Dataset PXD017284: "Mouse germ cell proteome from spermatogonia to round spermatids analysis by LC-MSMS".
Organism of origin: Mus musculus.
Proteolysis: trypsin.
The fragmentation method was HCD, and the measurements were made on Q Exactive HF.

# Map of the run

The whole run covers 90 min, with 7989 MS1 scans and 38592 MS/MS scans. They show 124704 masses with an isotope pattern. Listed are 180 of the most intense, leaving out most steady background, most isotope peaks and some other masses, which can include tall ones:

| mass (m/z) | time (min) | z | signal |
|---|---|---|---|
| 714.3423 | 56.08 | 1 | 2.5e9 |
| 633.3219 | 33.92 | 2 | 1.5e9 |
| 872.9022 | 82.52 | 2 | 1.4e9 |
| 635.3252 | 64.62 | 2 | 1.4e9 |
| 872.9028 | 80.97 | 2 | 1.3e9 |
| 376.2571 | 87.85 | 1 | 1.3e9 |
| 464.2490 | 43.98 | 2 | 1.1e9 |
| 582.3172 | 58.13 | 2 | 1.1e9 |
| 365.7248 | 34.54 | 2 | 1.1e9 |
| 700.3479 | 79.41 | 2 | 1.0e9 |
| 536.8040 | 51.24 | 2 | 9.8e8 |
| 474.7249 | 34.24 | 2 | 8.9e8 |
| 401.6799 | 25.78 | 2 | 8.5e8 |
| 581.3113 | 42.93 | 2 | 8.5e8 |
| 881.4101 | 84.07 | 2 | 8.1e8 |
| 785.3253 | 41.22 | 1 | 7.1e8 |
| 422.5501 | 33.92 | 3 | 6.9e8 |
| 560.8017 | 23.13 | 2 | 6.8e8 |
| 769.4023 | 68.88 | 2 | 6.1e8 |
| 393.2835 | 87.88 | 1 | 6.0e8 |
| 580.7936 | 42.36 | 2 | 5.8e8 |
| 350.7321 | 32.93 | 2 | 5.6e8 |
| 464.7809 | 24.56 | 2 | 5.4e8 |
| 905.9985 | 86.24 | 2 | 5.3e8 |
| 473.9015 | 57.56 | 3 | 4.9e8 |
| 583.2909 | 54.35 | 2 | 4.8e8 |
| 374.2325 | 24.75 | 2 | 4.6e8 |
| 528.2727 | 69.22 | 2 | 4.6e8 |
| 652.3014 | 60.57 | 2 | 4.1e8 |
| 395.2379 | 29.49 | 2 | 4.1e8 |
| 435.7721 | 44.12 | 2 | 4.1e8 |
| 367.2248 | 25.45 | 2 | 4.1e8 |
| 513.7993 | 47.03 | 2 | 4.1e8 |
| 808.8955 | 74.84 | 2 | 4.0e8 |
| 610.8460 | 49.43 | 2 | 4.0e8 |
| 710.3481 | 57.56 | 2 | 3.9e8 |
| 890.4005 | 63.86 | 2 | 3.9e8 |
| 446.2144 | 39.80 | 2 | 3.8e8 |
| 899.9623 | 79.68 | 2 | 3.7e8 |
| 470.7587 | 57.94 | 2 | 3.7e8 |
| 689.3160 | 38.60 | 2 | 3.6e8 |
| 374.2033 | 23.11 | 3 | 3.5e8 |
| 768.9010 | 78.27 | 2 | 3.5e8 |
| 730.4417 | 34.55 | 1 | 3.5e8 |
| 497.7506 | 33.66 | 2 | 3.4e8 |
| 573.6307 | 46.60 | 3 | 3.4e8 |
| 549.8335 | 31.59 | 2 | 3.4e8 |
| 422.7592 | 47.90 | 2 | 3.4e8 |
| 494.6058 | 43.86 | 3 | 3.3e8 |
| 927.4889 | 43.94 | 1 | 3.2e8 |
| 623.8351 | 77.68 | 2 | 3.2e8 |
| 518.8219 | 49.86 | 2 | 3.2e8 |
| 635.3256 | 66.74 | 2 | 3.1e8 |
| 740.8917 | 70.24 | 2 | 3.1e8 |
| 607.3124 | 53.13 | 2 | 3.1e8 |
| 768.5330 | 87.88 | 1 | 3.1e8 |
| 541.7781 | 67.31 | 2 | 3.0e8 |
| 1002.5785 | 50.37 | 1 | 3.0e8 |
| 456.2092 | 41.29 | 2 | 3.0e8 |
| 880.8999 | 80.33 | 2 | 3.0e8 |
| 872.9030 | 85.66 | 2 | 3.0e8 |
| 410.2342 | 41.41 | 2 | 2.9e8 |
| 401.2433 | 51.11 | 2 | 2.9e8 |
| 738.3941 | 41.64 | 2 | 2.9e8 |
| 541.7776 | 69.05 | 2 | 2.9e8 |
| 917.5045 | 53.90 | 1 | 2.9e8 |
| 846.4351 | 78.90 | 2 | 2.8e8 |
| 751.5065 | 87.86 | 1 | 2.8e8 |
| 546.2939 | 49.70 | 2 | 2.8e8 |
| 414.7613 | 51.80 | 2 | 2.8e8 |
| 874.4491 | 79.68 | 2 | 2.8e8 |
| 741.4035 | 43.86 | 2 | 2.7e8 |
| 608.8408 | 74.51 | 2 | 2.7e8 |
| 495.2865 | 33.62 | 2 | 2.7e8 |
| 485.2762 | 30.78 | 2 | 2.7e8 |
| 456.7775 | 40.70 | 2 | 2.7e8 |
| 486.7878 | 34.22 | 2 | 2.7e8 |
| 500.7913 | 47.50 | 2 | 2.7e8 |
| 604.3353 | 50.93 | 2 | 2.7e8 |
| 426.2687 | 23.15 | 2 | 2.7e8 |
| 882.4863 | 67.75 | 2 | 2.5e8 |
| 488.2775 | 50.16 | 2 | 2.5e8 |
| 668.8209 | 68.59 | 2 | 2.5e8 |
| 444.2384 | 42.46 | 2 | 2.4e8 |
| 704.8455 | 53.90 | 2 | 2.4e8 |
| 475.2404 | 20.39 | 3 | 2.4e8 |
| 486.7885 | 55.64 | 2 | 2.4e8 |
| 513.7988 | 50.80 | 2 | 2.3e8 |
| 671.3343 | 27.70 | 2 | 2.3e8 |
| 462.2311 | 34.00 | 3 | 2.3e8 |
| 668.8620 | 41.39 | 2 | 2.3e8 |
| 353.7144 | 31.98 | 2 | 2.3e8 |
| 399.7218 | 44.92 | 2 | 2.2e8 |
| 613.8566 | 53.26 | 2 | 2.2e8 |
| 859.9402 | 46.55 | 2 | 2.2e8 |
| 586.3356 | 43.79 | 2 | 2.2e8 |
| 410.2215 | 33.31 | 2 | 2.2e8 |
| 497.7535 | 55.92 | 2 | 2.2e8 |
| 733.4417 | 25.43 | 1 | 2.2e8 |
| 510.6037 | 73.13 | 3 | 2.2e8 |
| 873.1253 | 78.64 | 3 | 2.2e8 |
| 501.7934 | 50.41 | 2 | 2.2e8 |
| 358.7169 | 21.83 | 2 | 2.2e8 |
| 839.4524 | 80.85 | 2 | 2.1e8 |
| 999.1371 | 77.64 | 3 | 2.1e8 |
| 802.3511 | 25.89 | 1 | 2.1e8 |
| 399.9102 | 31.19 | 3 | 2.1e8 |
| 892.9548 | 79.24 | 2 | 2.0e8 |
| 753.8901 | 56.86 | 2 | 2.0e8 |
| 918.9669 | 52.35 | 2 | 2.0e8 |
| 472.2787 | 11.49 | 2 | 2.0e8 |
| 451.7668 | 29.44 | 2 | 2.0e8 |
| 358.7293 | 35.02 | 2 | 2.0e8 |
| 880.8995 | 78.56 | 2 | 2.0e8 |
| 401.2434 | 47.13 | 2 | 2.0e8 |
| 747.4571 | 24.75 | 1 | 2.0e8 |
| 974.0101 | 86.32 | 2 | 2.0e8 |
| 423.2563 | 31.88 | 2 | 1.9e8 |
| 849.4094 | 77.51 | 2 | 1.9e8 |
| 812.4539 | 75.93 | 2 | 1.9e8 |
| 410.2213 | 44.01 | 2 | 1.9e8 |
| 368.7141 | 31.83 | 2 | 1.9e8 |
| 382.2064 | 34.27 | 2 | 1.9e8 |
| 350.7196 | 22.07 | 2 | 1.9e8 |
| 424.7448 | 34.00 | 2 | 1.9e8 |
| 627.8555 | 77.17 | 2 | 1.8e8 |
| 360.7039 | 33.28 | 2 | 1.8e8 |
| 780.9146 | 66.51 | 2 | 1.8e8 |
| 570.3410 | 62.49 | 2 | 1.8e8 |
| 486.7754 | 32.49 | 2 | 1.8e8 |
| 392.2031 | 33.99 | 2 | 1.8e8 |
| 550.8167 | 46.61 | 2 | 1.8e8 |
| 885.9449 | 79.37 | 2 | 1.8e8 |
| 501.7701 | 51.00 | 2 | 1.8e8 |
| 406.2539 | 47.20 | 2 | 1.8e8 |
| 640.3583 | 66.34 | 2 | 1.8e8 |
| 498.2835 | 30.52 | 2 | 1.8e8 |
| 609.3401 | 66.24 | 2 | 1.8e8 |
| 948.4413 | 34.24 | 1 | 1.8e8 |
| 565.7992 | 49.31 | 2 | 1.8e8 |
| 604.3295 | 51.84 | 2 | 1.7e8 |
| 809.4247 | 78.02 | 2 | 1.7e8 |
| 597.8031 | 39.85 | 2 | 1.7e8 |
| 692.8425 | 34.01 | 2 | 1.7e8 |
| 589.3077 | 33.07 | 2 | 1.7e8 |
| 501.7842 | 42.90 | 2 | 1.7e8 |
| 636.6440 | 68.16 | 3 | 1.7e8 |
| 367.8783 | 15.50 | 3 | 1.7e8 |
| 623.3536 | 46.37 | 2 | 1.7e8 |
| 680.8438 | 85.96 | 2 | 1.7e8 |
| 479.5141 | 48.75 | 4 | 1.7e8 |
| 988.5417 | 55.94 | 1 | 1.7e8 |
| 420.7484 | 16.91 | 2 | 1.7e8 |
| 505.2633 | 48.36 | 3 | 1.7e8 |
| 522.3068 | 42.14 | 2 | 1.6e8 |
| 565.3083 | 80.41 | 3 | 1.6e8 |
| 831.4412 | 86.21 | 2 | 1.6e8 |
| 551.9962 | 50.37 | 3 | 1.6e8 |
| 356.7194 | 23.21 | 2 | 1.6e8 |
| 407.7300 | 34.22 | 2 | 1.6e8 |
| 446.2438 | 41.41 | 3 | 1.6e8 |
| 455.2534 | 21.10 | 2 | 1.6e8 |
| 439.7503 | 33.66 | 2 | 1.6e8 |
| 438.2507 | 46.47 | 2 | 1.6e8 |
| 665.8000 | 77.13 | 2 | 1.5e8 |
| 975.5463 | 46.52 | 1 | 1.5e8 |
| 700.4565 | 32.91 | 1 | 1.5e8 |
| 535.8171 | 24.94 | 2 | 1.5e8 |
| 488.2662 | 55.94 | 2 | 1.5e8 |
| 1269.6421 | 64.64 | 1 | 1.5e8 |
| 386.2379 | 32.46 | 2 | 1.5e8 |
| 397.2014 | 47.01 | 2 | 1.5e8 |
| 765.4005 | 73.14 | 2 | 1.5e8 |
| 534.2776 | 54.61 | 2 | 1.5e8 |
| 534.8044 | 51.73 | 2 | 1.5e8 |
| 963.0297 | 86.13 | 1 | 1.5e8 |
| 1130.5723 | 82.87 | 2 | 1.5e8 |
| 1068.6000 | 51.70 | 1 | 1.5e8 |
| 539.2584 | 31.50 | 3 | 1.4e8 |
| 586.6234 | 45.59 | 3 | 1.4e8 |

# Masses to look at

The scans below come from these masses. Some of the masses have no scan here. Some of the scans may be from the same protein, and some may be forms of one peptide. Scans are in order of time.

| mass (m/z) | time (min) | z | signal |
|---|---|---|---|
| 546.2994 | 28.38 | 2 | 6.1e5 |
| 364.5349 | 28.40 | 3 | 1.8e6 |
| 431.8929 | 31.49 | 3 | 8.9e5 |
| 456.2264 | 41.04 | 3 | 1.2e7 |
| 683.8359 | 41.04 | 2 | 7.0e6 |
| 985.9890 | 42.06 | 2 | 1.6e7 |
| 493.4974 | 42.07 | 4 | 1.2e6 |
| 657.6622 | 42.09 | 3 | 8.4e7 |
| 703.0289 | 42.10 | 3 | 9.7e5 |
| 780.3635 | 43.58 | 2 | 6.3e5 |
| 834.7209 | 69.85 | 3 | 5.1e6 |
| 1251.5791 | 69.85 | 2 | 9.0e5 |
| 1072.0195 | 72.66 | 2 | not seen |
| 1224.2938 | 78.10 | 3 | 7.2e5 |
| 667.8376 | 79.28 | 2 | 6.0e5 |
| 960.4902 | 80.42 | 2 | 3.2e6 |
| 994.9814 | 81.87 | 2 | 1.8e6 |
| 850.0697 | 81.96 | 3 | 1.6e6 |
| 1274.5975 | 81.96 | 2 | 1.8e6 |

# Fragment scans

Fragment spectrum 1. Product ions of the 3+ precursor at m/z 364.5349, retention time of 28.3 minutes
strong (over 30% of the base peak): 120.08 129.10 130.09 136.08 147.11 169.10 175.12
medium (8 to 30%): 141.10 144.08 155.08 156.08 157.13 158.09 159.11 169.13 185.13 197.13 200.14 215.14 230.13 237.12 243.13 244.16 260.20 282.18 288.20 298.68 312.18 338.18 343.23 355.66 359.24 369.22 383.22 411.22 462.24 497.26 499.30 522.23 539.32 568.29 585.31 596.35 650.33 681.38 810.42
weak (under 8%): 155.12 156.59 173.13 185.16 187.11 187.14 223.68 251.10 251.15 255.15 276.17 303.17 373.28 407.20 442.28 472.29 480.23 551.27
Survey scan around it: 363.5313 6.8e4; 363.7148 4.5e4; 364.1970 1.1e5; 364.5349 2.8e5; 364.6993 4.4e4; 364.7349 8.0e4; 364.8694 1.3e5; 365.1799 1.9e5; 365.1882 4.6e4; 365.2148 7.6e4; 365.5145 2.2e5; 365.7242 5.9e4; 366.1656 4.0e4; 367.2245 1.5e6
Peptide: PALEIANAHR
How sure: 99%
From: 60 kDa heat shock protein, mitochondrial (Hspd1, P63038)
Identified fragments:
mz,ion
141.10,a2
156.59,y2(2+)
158.09,y1-NH3
169.10,b2
175.12,y1
282.18,b3
312.18,y2
383.22,y3
411.22,b4
480.23,y4-NH3
497.26,y4
551.27,y5-NH3
568.29,y5
681.38,y6
810.42,y7

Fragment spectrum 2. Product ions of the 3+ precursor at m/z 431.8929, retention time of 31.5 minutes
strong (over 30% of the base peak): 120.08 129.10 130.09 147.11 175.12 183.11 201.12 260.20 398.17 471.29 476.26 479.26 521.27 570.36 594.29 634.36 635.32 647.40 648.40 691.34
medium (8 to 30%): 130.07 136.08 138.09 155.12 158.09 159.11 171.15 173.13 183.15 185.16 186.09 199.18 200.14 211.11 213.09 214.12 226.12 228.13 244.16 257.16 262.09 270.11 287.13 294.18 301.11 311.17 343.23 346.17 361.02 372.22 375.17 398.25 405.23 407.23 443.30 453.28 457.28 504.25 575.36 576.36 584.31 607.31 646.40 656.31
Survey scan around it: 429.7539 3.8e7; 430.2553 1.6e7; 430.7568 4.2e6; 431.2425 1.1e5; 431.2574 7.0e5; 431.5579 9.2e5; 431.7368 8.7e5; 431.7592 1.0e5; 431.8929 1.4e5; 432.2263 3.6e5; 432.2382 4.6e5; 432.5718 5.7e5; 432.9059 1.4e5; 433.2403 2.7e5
Peptide: RAVAEGTMAMVR as its M+2 isotope
How sure: 90%
From: H2B.W histone 2 (H2bw2, Q9DAB5)
Identified fragments:
mz,ion
158.09,y1-NH3
175.12,y1
257.16,y2-NH3
398.25,b4
405.23,y3
476.26,y4
584.31,b6
607.31,y5

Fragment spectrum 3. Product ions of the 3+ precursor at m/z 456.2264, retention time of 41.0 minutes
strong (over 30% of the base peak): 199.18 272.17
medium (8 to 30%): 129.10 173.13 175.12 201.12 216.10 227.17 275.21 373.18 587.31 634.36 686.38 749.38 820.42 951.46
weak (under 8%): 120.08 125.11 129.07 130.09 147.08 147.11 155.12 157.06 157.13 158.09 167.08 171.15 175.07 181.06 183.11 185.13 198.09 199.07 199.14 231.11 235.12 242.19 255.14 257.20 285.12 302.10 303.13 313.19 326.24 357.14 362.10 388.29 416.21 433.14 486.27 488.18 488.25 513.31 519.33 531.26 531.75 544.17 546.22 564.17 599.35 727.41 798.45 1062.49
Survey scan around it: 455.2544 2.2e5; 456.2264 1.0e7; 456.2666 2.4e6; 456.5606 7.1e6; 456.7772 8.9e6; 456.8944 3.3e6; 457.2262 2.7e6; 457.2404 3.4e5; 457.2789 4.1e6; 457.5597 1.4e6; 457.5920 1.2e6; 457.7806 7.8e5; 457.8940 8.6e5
Peptide: LSSQMADDMLKK
How sure: 99%
From: 2-amino-3-ketobutyrate coenzyme A ligase, mitochondrial (Gcat, O88986)
Identified fragments:
mz,ion
129.10,y1-H2O
130.09,y1-NH3
147.11,y1
173.13,a2
183.11,b2-H2O
201.12,b2
257.20,y2-H2O
275.21,y2
285.12,internal-SSQ-H2O
302.10,internal-ADD
303.13,internal-SSQ
362.10,internal-DDM
388.29,y3
416.21,b4
433.14,internal-MADD
519.33,y4
531.26,y9-H2O(2+)
531.75,y9-NH3(2+)
634.36,y5
749.38,y6
820.42,y7
951.46,y8
1062.49,y9-NH3
Probable co-eluting peptide: LLVVTDPR, 2+, precursor 456.78. Ions: y1 175.12, b2 227.17, y2 272.17, b3 326.24, y4 488.25, y5 587.31, y6 686.38

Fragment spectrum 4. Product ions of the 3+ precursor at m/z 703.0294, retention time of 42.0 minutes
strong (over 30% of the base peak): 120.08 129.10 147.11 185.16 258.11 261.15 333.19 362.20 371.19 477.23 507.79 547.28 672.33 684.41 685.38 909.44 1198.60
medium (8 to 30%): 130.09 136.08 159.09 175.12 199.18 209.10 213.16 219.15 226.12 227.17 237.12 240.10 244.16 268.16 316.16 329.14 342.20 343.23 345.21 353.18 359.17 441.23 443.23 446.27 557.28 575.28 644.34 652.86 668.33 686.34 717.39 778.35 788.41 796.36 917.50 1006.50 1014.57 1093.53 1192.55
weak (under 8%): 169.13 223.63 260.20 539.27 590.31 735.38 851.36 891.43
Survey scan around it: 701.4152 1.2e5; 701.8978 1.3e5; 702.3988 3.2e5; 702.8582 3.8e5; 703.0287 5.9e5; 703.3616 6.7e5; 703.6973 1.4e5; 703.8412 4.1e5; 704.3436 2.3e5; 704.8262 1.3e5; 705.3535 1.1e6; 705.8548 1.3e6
Peptide: KAGGHEESIPSPPGYSAVPVK
How sure: 90%
From: Ribosomal RNA-processing protein 7 homolog A (Rrp7a, Q9D1C9)
Identified fragments:
mz,ion
120.08,b3-H2O(2+)
129.10,y1-H2O
130.09,y1-NH3
136.08,Imm-Y
147.11,y1
268.16,internal-AVP
343.23,y3
507.79,y10(2+)
575.28,internal-PGYSAV
778.35,b8-H2O
796.36,b8
891.43,b9-H2O
909.44,b9
917.50,y9
1006.50,b10
1014.57,y10
1093.53,b11

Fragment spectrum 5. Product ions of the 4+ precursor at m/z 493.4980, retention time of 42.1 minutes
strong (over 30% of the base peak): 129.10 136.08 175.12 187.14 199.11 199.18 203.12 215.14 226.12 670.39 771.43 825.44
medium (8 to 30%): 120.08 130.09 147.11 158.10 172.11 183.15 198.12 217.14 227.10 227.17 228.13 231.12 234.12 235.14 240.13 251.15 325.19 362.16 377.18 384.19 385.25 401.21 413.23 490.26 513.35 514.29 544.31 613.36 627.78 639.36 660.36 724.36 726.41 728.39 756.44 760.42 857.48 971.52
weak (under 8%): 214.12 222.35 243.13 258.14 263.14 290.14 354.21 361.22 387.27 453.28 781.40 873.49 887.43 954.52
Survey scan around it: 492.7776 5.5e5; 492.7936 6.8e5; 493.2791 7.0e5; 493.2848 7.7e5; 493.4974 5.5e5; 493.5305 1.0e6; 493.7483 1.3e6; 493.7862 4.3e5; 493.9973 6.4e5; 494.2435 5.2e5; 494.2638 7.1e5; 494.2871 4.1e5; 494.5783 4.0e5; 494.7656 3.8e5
Peptide: MVMIQDGPQNTGADKPLR
How sure: 90%
From: Far upstream element-binding protein 1 (Fubp1, Q91WJ8)
Identified fragments:
mz,ion
175.12,y1
203.12,a2
231.12,b2
362.16,b3
385.25,y3
513.35,y4
756.44,y7
857.48,y8
971.52,y9

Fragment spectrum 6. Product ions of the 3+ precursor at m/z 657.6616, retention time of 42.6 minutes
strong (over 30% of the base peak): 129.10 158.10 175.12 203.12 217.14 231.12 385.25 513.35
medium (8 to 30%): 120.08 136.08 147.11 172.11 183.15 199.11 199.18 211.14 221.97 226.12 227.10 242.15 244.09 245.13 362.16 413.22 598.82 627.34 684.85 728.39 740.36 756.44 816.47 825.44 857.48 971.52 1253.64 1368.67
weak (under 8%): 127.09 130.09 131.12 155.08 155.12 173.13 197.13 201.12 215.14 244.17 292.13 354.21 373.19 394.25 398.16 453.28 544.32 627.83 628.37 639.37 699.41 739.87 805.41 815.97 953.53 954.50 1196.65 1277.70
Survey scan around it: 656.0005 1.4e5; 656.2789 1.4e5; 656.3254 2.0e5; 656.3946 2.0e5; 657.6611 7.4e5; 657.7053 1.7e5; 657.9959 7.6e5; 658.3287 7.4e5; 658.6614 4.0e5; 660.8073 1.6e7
Same neutral mass as scan 5, at another charge and at about the same time. Recurring here: that scan's b2, b3, y1, y3, y4, y7, y8 and y9.
Peptide: MVMIQDGPQNTGADKPLR
How sure: 99%
From: Far upstream element-binding protein 1 (Fubp1, Q91WJ8)
Identified fragments:
mz,ion
127.09,internal-GP-CO
155.08,internal-GP
175.12,y1
183.15,internal-PL-CO
203.12,a2
211.14,internal-PL
217.14,internal-MI-CO
226.12,internal-PQ
231.12,b2
242.15,internal-IQ
244.09,internal-QD
245.13,internal-MI
362.16,b3
373.19,internal-MIQ
385.25,y3
398.16,internal-QDGP
513.35,y4
598.82,y11(2+)
627.34,y12(2+)
628.37,y5
684.85,y13(2+)
699.41,y6
739.87,y14-H2O(2+)
740.36,y14-NH3(2+)
756.44,y7
805.41,y15(2+)
857.48,y8
953.53,y9-H2O
954.50,y9-NH3
971.52,y9
1196.65,y11
1253.64,y12
1368.67,y13

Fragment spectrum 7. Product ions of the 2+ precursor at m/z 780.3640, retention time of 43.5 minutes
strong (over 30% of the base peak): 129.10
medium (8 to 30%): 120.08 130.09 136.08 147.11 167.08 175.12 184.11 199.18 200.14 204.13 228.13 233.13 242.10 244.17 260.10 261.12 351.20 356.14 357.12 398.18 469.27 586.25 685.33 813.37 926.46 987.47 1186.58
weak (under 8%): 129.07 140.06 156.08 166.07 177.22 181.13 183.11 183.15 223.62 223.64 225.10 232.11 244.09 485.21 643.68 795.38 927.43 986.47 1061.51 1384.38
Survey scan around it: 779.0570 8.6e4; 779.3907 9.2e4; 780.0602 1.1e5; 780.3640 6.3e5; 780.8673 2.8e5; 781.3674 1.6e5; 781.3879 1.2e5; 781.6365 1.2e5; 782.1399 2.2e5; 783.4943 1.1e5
Peptide: QMNPYIQVTSHQN
How sure: 99%
From: Ubiquitin-like modifier-activating enzyme 1 (Uba1, Q02053)
Identified fragments:
mz,ion
136.08,Imm-Y
232.11,a2
242.10,b2-H2O
244.09,y2-NH3
260.10,b2
261.12,y2
356.14,b3-H2O
357.12,b3-NH3
398.18,y3
485.21,y4
586.25,y5
685.33,y6
795.38,y7-H2O
813.37,y7
926.46,y8
1186.58,y10

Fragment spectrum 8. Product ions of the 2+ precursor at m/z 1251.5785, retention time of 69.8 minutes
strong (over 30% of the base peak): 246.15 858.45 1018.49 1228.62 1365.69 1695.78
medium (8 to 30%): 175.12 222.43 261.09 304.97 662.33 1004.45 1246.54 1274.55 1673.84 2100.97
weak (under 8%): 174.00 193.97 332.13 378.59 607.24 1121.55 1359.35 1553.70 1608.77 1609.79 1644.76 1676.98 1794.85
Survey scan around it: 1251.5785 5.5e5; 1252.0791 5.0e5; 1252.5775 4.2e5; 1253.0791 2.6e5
Peptide: MEAAGFTVSGADHPIC[Carbamidomethyl]PVMLGDAR
How sure: 99%
From: 2-amino-3-ketobutyrate coenzyme A ligase, mitochondrial (Gcat, O88986)
Identified fragments:
mz,ion
175.12,y1
246.15,y2
261.09,b2
332.13,b3
607.24,b6
662.33,y6
858.45,y8
1004.45,b11-H2O
1018.49,y9
1121.55,y22(2+)
1228.62,y11
1246.54,a13
1274.55,b13
1365.69,y12
1608.77,y15
1609.79,y15 13C
1695.78,y16
1794.85,y17

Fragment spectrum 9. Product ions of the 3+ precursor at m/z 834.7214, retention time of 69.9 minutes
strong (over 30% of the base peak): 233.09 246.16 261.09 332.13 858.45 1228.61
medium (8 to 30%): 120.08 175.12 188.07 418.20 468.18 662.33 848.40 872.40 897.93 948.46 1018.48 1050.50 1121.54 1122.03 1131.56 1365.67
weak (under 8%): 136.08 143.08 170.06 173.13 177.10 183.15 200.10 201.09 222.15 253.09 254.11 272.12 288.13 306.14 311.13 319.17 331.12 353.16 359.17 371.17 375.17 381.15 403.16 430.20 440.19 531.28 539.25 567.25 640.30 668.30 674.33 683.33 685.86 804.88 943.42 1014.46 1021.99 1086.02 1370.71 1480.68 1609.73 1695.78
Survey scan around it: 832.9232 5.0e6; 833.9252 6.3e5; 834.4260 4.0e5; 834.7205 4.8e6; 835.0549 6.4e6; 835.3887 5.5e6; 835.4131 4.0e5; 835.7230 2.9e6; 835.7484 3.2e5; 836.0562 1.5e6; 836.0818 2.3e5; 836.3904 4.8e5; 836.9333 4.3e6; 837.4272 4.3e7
Same neutral mass as scan 8, at another charge and at about the same time. Recurring here: that scan's y2, y6, y8, y9, y11, y12, y16 and y22(2+).
Peptide: MEAAGFTVSGADHPIC[Carbamidomethyl]PVMLGDAR
How sure: 99%
From: 2-amino-3-ketobutyrate coenzyme A ligase, mitochondrial (Gcat, O88986)
Identified fragments:
mz,ion
120.08,Imm-F
143.08,internal-AA
175.12,y1
200.10,internal-AAG
201.09,internal-EA
233.09,a2
246.16,y2
253.09,internal-DH
254.11,internal-EAA-H2O
261.09,b2
272.12,internal-EAA
288.13,internal-GFT-H2O
306.14,internal-GFT
331.12,internal-SGAD
332.13,b3
371.17,internal-PIC[Carbamidomethyl]
375.17,a4
381.15,internal-GADH
403.16,b4
418.20,y4
662.33,y6
674.33,y12-H2O(2+)
683.33,y12(2+)
804.88,y15(2+)
848.40,y16(2+)
858.45,y8
897.93,y17(2+)
948.46,y18(2+)
1018.48,y9
1021.99,y19(2+)
1050.50,y20(2+)
1086.02,y21(2+)
1121.54,y22(2+)
1131.56,y10
1228.61,y11
1365.67,y12
1695.78,y16

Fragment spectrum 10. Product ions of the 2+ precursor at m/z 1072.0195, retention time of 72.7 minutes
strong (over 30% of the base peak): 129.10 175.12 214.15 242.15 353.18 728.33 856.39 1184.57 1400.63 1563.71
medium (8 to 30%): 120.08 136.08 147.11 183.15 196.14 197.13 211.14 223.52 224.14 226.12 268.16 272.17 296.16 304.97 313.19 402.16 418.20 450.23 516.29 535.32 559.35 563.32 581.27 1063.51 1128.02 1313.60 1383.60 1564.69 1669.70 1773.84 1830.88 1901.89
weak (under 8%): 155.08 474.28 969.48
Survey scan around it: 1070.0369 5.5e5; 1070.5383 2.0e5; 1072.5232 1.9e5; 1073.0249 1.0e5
Peptide: QLAGPLYSENTLQFYNER
How sure: 99%
From: Mediator of RNA polymerase II transcription subunit 24 (Med24, Q99K74)
Identified fragments:
mz,ion
120.08,Imm-F
136.08,Imm-Y
155.08,internal-GP
175.12,y1
183.15,internal-PL-CO
211.14,internal-PL
214.15,a2
224.14,b2-H2O
226.12,internal-AGP
242.15,b2
268.16,internal-GPL
296.16,b3-NH3
313.19,b3
353.18,b4-NH3
418.20,y3
450.23,b5-NH3
563.32,b6-NH3
581.27,y4
728.33,y5
856.39,y6
969.48,y7
1063.51,precursor-NH3(2+)
1184.57,y9
1313.60,y10
1383.60,y11-NH3
1400.63,y11
1563.71,y12
1773.84,y14
1830.88,y15
1901.89,y16

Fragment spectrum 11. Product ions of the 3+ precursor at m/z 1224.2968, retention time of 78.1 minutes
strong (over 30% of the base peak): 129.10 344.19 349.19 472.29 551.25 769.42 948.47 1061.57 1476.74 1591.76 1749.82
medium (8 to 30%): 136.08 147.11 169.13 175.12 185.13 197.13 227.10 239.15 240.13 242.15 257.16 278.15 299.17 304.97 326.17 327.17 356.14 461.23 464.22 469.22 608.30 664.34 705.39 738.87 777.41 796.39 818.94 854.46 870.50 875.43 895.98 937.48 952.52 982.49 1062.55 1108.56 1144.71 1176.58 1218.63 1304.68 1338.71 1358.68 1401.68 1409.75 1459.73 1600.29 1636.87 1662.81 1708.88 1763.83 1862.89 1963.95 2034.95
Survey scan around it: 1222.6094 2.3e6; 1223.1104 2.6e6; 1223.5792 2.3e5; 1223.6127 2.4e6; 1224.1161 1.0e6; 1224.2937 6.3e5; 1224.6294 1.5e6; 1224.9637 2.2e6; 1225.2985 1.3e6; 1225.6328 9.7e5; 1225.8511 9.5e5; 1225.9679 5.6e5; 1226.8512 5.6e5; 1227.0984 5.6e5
Peptide: KQSKPVTTPEEIAQVATISAN[Deamidated]GDKDIGNIISDAMK
How sure: 99%
From: 60 kDa heat shock protein, mitochondrial (Hspd1, P63038)
Identified fragments:
mz,ion
129.10,y1-H2O
147.11,y1
169.13,internal-PV-CO
185.13,internal-IA
197.13,internal-PV
227.10,internal-PE
239.15,b2-H2O
240.13,b2-NH3
257.16,b2
278.15,y2
299.17,internal-AQV
327.17,b3-NH3
344.19,b3
349.19,y3
356.14,internal-PEE
464.22,y4
469.22,internal-PEEI
472.29,b4
551.25,y5
664.34,y6
705.39,b13(2+)
738.87,y14(2+)
769.42,b14(2+)
777.41,y7
796.39,y15(2+)
818.94,b15(2+)
854.46,b16(2+)
870.50,b8
875.43,y17(2+)
895.98,b17-H2O(2+)
948.47,y9
952.52,b18-H2O(2+)
982.49,y19(2+)
1061.57,y10
1176.58,y11
1218.63,precursor-NH3(3+)
1304.68,y12
1338.71,b12
1401.68,y13-H2O
1409.75,b13
1459.73,y14-NH3
1476.74,y14
1591.76,y15
1600.29,y31(2+)
1636.87,b15
1662.81,y16
1749.82,y17
1862.89,y18
1963.95,y19

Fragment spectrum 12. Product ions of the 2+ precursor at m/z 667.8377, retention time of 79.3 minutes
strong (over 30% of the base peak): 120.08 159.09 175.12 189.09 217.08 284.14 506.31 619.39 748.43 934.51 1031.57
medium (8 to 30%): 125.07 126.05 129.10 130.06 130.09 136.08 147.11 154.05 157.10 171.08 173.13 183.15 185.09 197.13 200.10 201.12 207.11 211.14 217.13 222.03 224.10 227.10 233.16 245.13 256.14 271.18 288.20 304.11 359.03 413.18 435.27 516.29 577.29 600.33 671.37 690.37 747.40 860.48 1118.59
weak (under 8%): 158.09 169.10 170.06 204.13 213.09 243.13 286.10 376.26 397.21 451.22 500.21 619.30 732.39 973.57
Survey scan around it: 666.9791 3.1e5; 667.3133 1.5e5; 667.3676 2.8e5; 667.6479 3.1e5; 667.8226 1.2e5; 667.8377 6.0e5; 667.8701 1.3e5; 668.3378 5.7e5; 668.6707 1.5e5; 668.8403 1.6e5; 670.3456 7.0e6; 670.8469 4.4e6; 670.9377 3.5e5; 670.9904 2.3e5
Peptide: SESPWEIAFIR
How sure: 99%
From: Syntaxin-binding protein 4 (Stxbp4, Q9WV89)
Identified fragments:
mz,ion
120.08,Imm-F
157.10,internal-SP-CO
158.09,y1-NH3
159.09,Imm-W
175.12,y1
185.09,internal-SP
189.09,a2
217.08,b2
243.13,internal-EI
256.14,internal-PW-CO
271.18,y2-NH3
284.14,internal-PW
286.10,b3-H2O
288.20,y2
304.11,b3
413.18,internal-PWE
435.27,y3
500.21,internal-ESPW
506.31,y4
516.29,y8(2+)
619.39,y5
748.43,y6
934.51,y7
1031.57,y8
1118.59,y9

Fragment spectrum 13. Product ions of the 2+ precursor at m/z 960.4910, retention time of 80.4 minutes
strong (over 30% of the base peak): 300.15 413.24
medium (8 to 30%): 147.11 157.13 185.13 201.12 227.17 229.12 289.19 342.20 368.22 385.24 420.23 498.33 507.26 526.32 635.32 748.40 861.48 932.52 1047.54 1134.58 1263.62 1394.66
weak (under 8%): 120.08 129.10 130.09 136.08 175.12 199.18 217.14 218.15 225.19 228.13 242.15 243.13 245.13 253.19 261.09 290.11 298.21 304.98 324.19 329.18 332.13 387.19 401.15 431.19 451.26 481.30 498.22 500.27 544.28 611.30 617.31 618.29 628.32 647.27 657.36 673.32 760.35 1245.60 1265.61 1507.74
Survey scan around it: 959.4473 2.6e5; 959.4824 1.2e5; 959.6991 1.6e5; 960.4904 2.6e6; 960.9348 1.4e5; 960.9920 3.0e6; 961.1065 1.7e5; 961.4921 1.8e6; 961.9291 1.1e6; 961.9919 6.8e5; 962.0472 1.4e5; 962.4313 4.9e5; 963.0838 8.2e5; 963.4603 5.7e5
Peptide: ALDLLMESN[Deamidated]AIIQSMAAK
How sure: 99%
From: 2-amino-3-ketobutyrate coenzyme A ligase, mitochondrial (Gcat, O88986)
Identified fragments:
mz,ion
129.10,y1-H2O
130.09,y1-NH3
147.11,y1
157.13,a2
185.13,b2
199.18,internal-LL-CO
201.12,y2-NH3
217.14,internal-LM-CO
218.15,y2
227.17,internal-LL
229.12,internal-LD
242.15,internal-IQ
245.13,internal-LM
261.09,internal-ME
289.19,y3
290.11,internal-SMA
298.21,internal-AII
300.15,b3
329.18,internal-IQS
342.20,internal-LDL
385.24,a4
387.19,internal-SN[Deamidated]AI
413.24,b4
420.23,y4
498.33,a5
507.26,y5
526.32,b5
617.31,y6-H2O
618.29,y6-NH3
635.32,y6
657.36,b6
748.40,y7
861.48,y8
932.52,y9
1047.54,y10
1134.58,y11
1263.62,y12
1394.66,y13
1507.74,y14

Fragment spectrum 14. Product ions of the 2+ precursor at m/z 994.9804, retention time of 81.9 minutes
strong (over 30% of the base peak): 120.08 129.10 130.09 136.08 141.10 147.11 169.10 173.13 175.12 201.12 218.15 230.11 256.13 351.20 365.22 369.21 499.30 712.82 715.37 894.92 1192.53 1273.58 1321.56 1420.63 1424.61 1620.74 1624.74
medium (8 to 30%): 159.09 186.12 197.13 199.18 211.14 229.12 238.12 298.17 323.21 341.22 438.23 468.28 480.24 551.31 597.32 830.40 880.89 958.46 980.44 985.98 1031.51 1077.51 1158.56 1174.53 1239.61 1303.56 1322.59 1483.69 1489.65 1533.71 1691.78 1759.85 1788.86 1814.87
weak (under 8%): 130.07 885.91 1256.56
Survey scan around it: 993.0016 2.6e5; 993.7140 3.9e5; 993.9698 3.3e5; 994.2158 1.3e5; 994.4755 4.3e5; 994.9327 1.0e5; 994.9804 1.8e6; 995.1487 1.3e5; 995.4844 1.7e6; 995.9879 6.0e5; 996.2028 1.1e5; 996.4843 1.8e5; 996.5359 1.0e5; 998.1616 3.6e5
Peptide: SLPASLVEPDFVMTDFAK + a sodium ion in place of a proton (+21.982 Da) (site open)
How sure: 90%
From: Ubiquitin-like modifier-activating enzyme 1 (Uba1, Q02053)
Identified fragments:
mz,ion
120.08,Imm-F
129.10,y1-H2O
130.09,y1-NH3
141.10,internal-PA-CO
147.11,y1
169.10,internal-PA
173.13,a2
201.12,b2
211.14,internal-LP
218.15,y2
238.12,internal-PAS-H2O
256.13,internal-PAS
298.17,b3
341.22,a4
351.20,b4-H2O
365.22,y3
369.21,b4
438.23,b5-H2O
468.28,internal-PASLV
480.24,y4
551.31,b6-H2O
885.91,y16-H2O(2+)
894.92,y16(2+)
958.46,y8
985.98,precursor-H2O(2+)
1303.56,y11-H2O
1321.56,y11
1420.63,y12
1533.71,y13
1620.74,y14
1624.74,b15
1691.78,y15

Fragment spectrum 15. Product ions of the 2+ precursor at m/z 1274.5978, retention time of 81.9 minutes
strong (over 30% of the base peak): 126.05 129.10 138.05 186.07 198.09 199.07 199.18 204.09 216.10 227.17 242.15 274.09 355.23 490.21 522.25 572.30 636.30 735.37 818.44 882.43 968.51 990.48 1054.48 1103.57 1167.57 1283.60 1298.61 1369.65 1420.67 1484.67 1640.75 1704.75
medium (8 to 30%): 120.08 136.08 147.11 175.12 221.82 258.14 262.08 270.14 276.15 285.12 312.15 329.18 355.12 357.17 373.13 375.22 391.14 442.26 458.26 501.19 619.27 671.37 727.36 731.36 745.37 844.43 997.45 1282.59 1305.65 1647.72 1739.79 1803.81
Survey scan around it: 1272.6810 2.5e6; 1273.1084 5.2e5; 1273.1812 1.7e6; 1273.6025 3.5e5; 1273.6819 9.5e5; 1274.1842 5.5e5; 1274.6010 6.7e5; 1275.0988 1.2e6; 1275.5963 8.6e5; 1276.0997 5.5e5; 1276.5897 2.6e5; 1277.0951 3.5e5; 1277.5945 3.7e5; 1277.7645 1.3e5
Peptide: ILQSSSEVGYDAMLGDFVNM[Oxidation]VEK
How sure: 99%
From: 60 kDa heat shock protein, mitochondrial (Hspd1, P63038)
Identified fragments:
mz,ion
120.08,Imm-F
129.10,y1-H2O
136.08,Imm-Y
147.11,y1
198.09,internal-QS-H2O
199.18,a2
216.10,internal-QS
227.17,b2
242.15,internal-LQ
258.14,y2-H2O
262.08,internal-NM[Oxidation]
276.15,y2
329.18,internal-LQS
355.23,b3
375.22,y3
391.14,internal-SSSE
442.26,b4
458.26,y4-CH4SO
522.25,y4
572.30,y5-CH4SO
619.27,y5-NH3
636.30,y5
671.37,y6-CH4SO
727.36,b7-H2O
735.37,y6
745.37,b7
818.44,y7-CH4SO
844.43,b8
882.43,y7
990.48,y9-CH4SO
997.45,y8
1054.48,y9
1103.57,y10-CH4SO
1167.57,y10
1298.61,y11
1305.65,y12-CH4SO
1369.65,y12
1420.67,y13-CH4SO
1484.67,y13
1640.75,y15-CH4SO
1647.72,y14
1704.75,y15
1803.81,y16

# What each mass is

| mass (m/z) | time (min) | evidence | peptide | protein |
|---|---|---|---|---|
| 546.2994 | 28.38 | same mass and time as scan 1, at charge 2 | PALEIANAHR | Hspd1 |
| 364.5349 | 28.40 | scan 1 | PALEIANAHR | Hspd1 |
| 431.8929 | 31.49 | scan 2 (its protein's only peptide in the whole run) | RAVAEGTMAMVR as its M+2 isotope | H2bw2 (rests on one peptide) |
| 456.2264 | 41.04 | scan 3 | LSSQMADDMLKK | Gcat |
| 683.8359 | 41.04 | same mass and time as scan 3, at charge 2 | LSSQMADDMLKK | Gcat |
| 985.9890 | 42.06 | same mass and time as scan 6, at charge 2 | MVMIQDGPQNTGADKPLR | Fubp1 |
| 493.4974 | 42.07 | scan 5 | MVMIQDGPQNTGADKPLR | Fubp1 |
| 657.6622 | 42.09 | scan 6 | MVMIQDGPQNTGADKPLR | Fubp1 |
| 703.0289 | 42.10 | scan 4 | KAGGHEESIPSPPGYSAVPVK | Rrp7a |
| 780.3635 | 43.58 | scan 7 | QMNPYIQVTSHQN | Uba1 |
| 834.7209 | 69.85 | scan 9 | MEAAGFTVSGADHPIC[Carbamidomethyl]PVMLGDAR | Gcat |
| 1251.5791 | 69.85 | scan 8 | MEAAGFTVSGADHPIC[Carbamidomethyl]PVMLGDAR | Gcat |
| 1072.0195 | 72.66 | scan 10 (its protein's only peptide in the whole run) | QLAGPLYSENTLQFYNER | Med24 (rests on one peptide) |
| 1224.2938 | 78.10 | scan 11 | KQSKPVTTPEEIAQVATISAN[Deamidated]GDKDIGNIISDAMK | Hspd1 |
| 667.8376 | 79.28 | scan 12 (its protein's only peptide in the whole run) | SESPWEIAFIR | Stxbp4 (rests on one peptide) |
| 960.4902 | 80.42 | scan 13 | ALDLLMESN[Deamidated]AIIQSMAAK | Gcat |
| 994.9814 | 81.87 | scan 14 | SLPASLVEPDFVMTDFAK plus a sodium ion in place of a proton (+21.982 Da), site not determined | Uba1 |
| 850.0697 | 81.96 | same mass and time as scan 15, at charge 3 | ILQSSSEVGYDAMLGDFVNM[Oxidation]VEK | Hspd1 |
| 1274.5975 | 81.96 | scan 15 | ILQSSSEVGYDAMLGDFVNM[Oxidation]VEK | Hspd1 |

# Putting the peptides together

- Scans 1, 11 and 15: 3 peptides of 60 kDa heat shock protein, mitochondrial (Hspd1, P63038). These scans cover residues 157-191, 259-268 and 494-516 of its 573 residues.
- Scans 3, 8, 9 and 13: 3 peptides of 2-amino-3-ketobutyrate coenzyme A ligase, mitochondrial (Gcat, O88986). These scans cover residues 306-323 and 331-366 of its 416 residues.
- Scans 7 and 14: 2 peptides of Ubiquitin-like modifier-activating enzyme 1 (Uba1, Q02053). These scans cover residues 305-322 and 538-550 of its 1058 residues.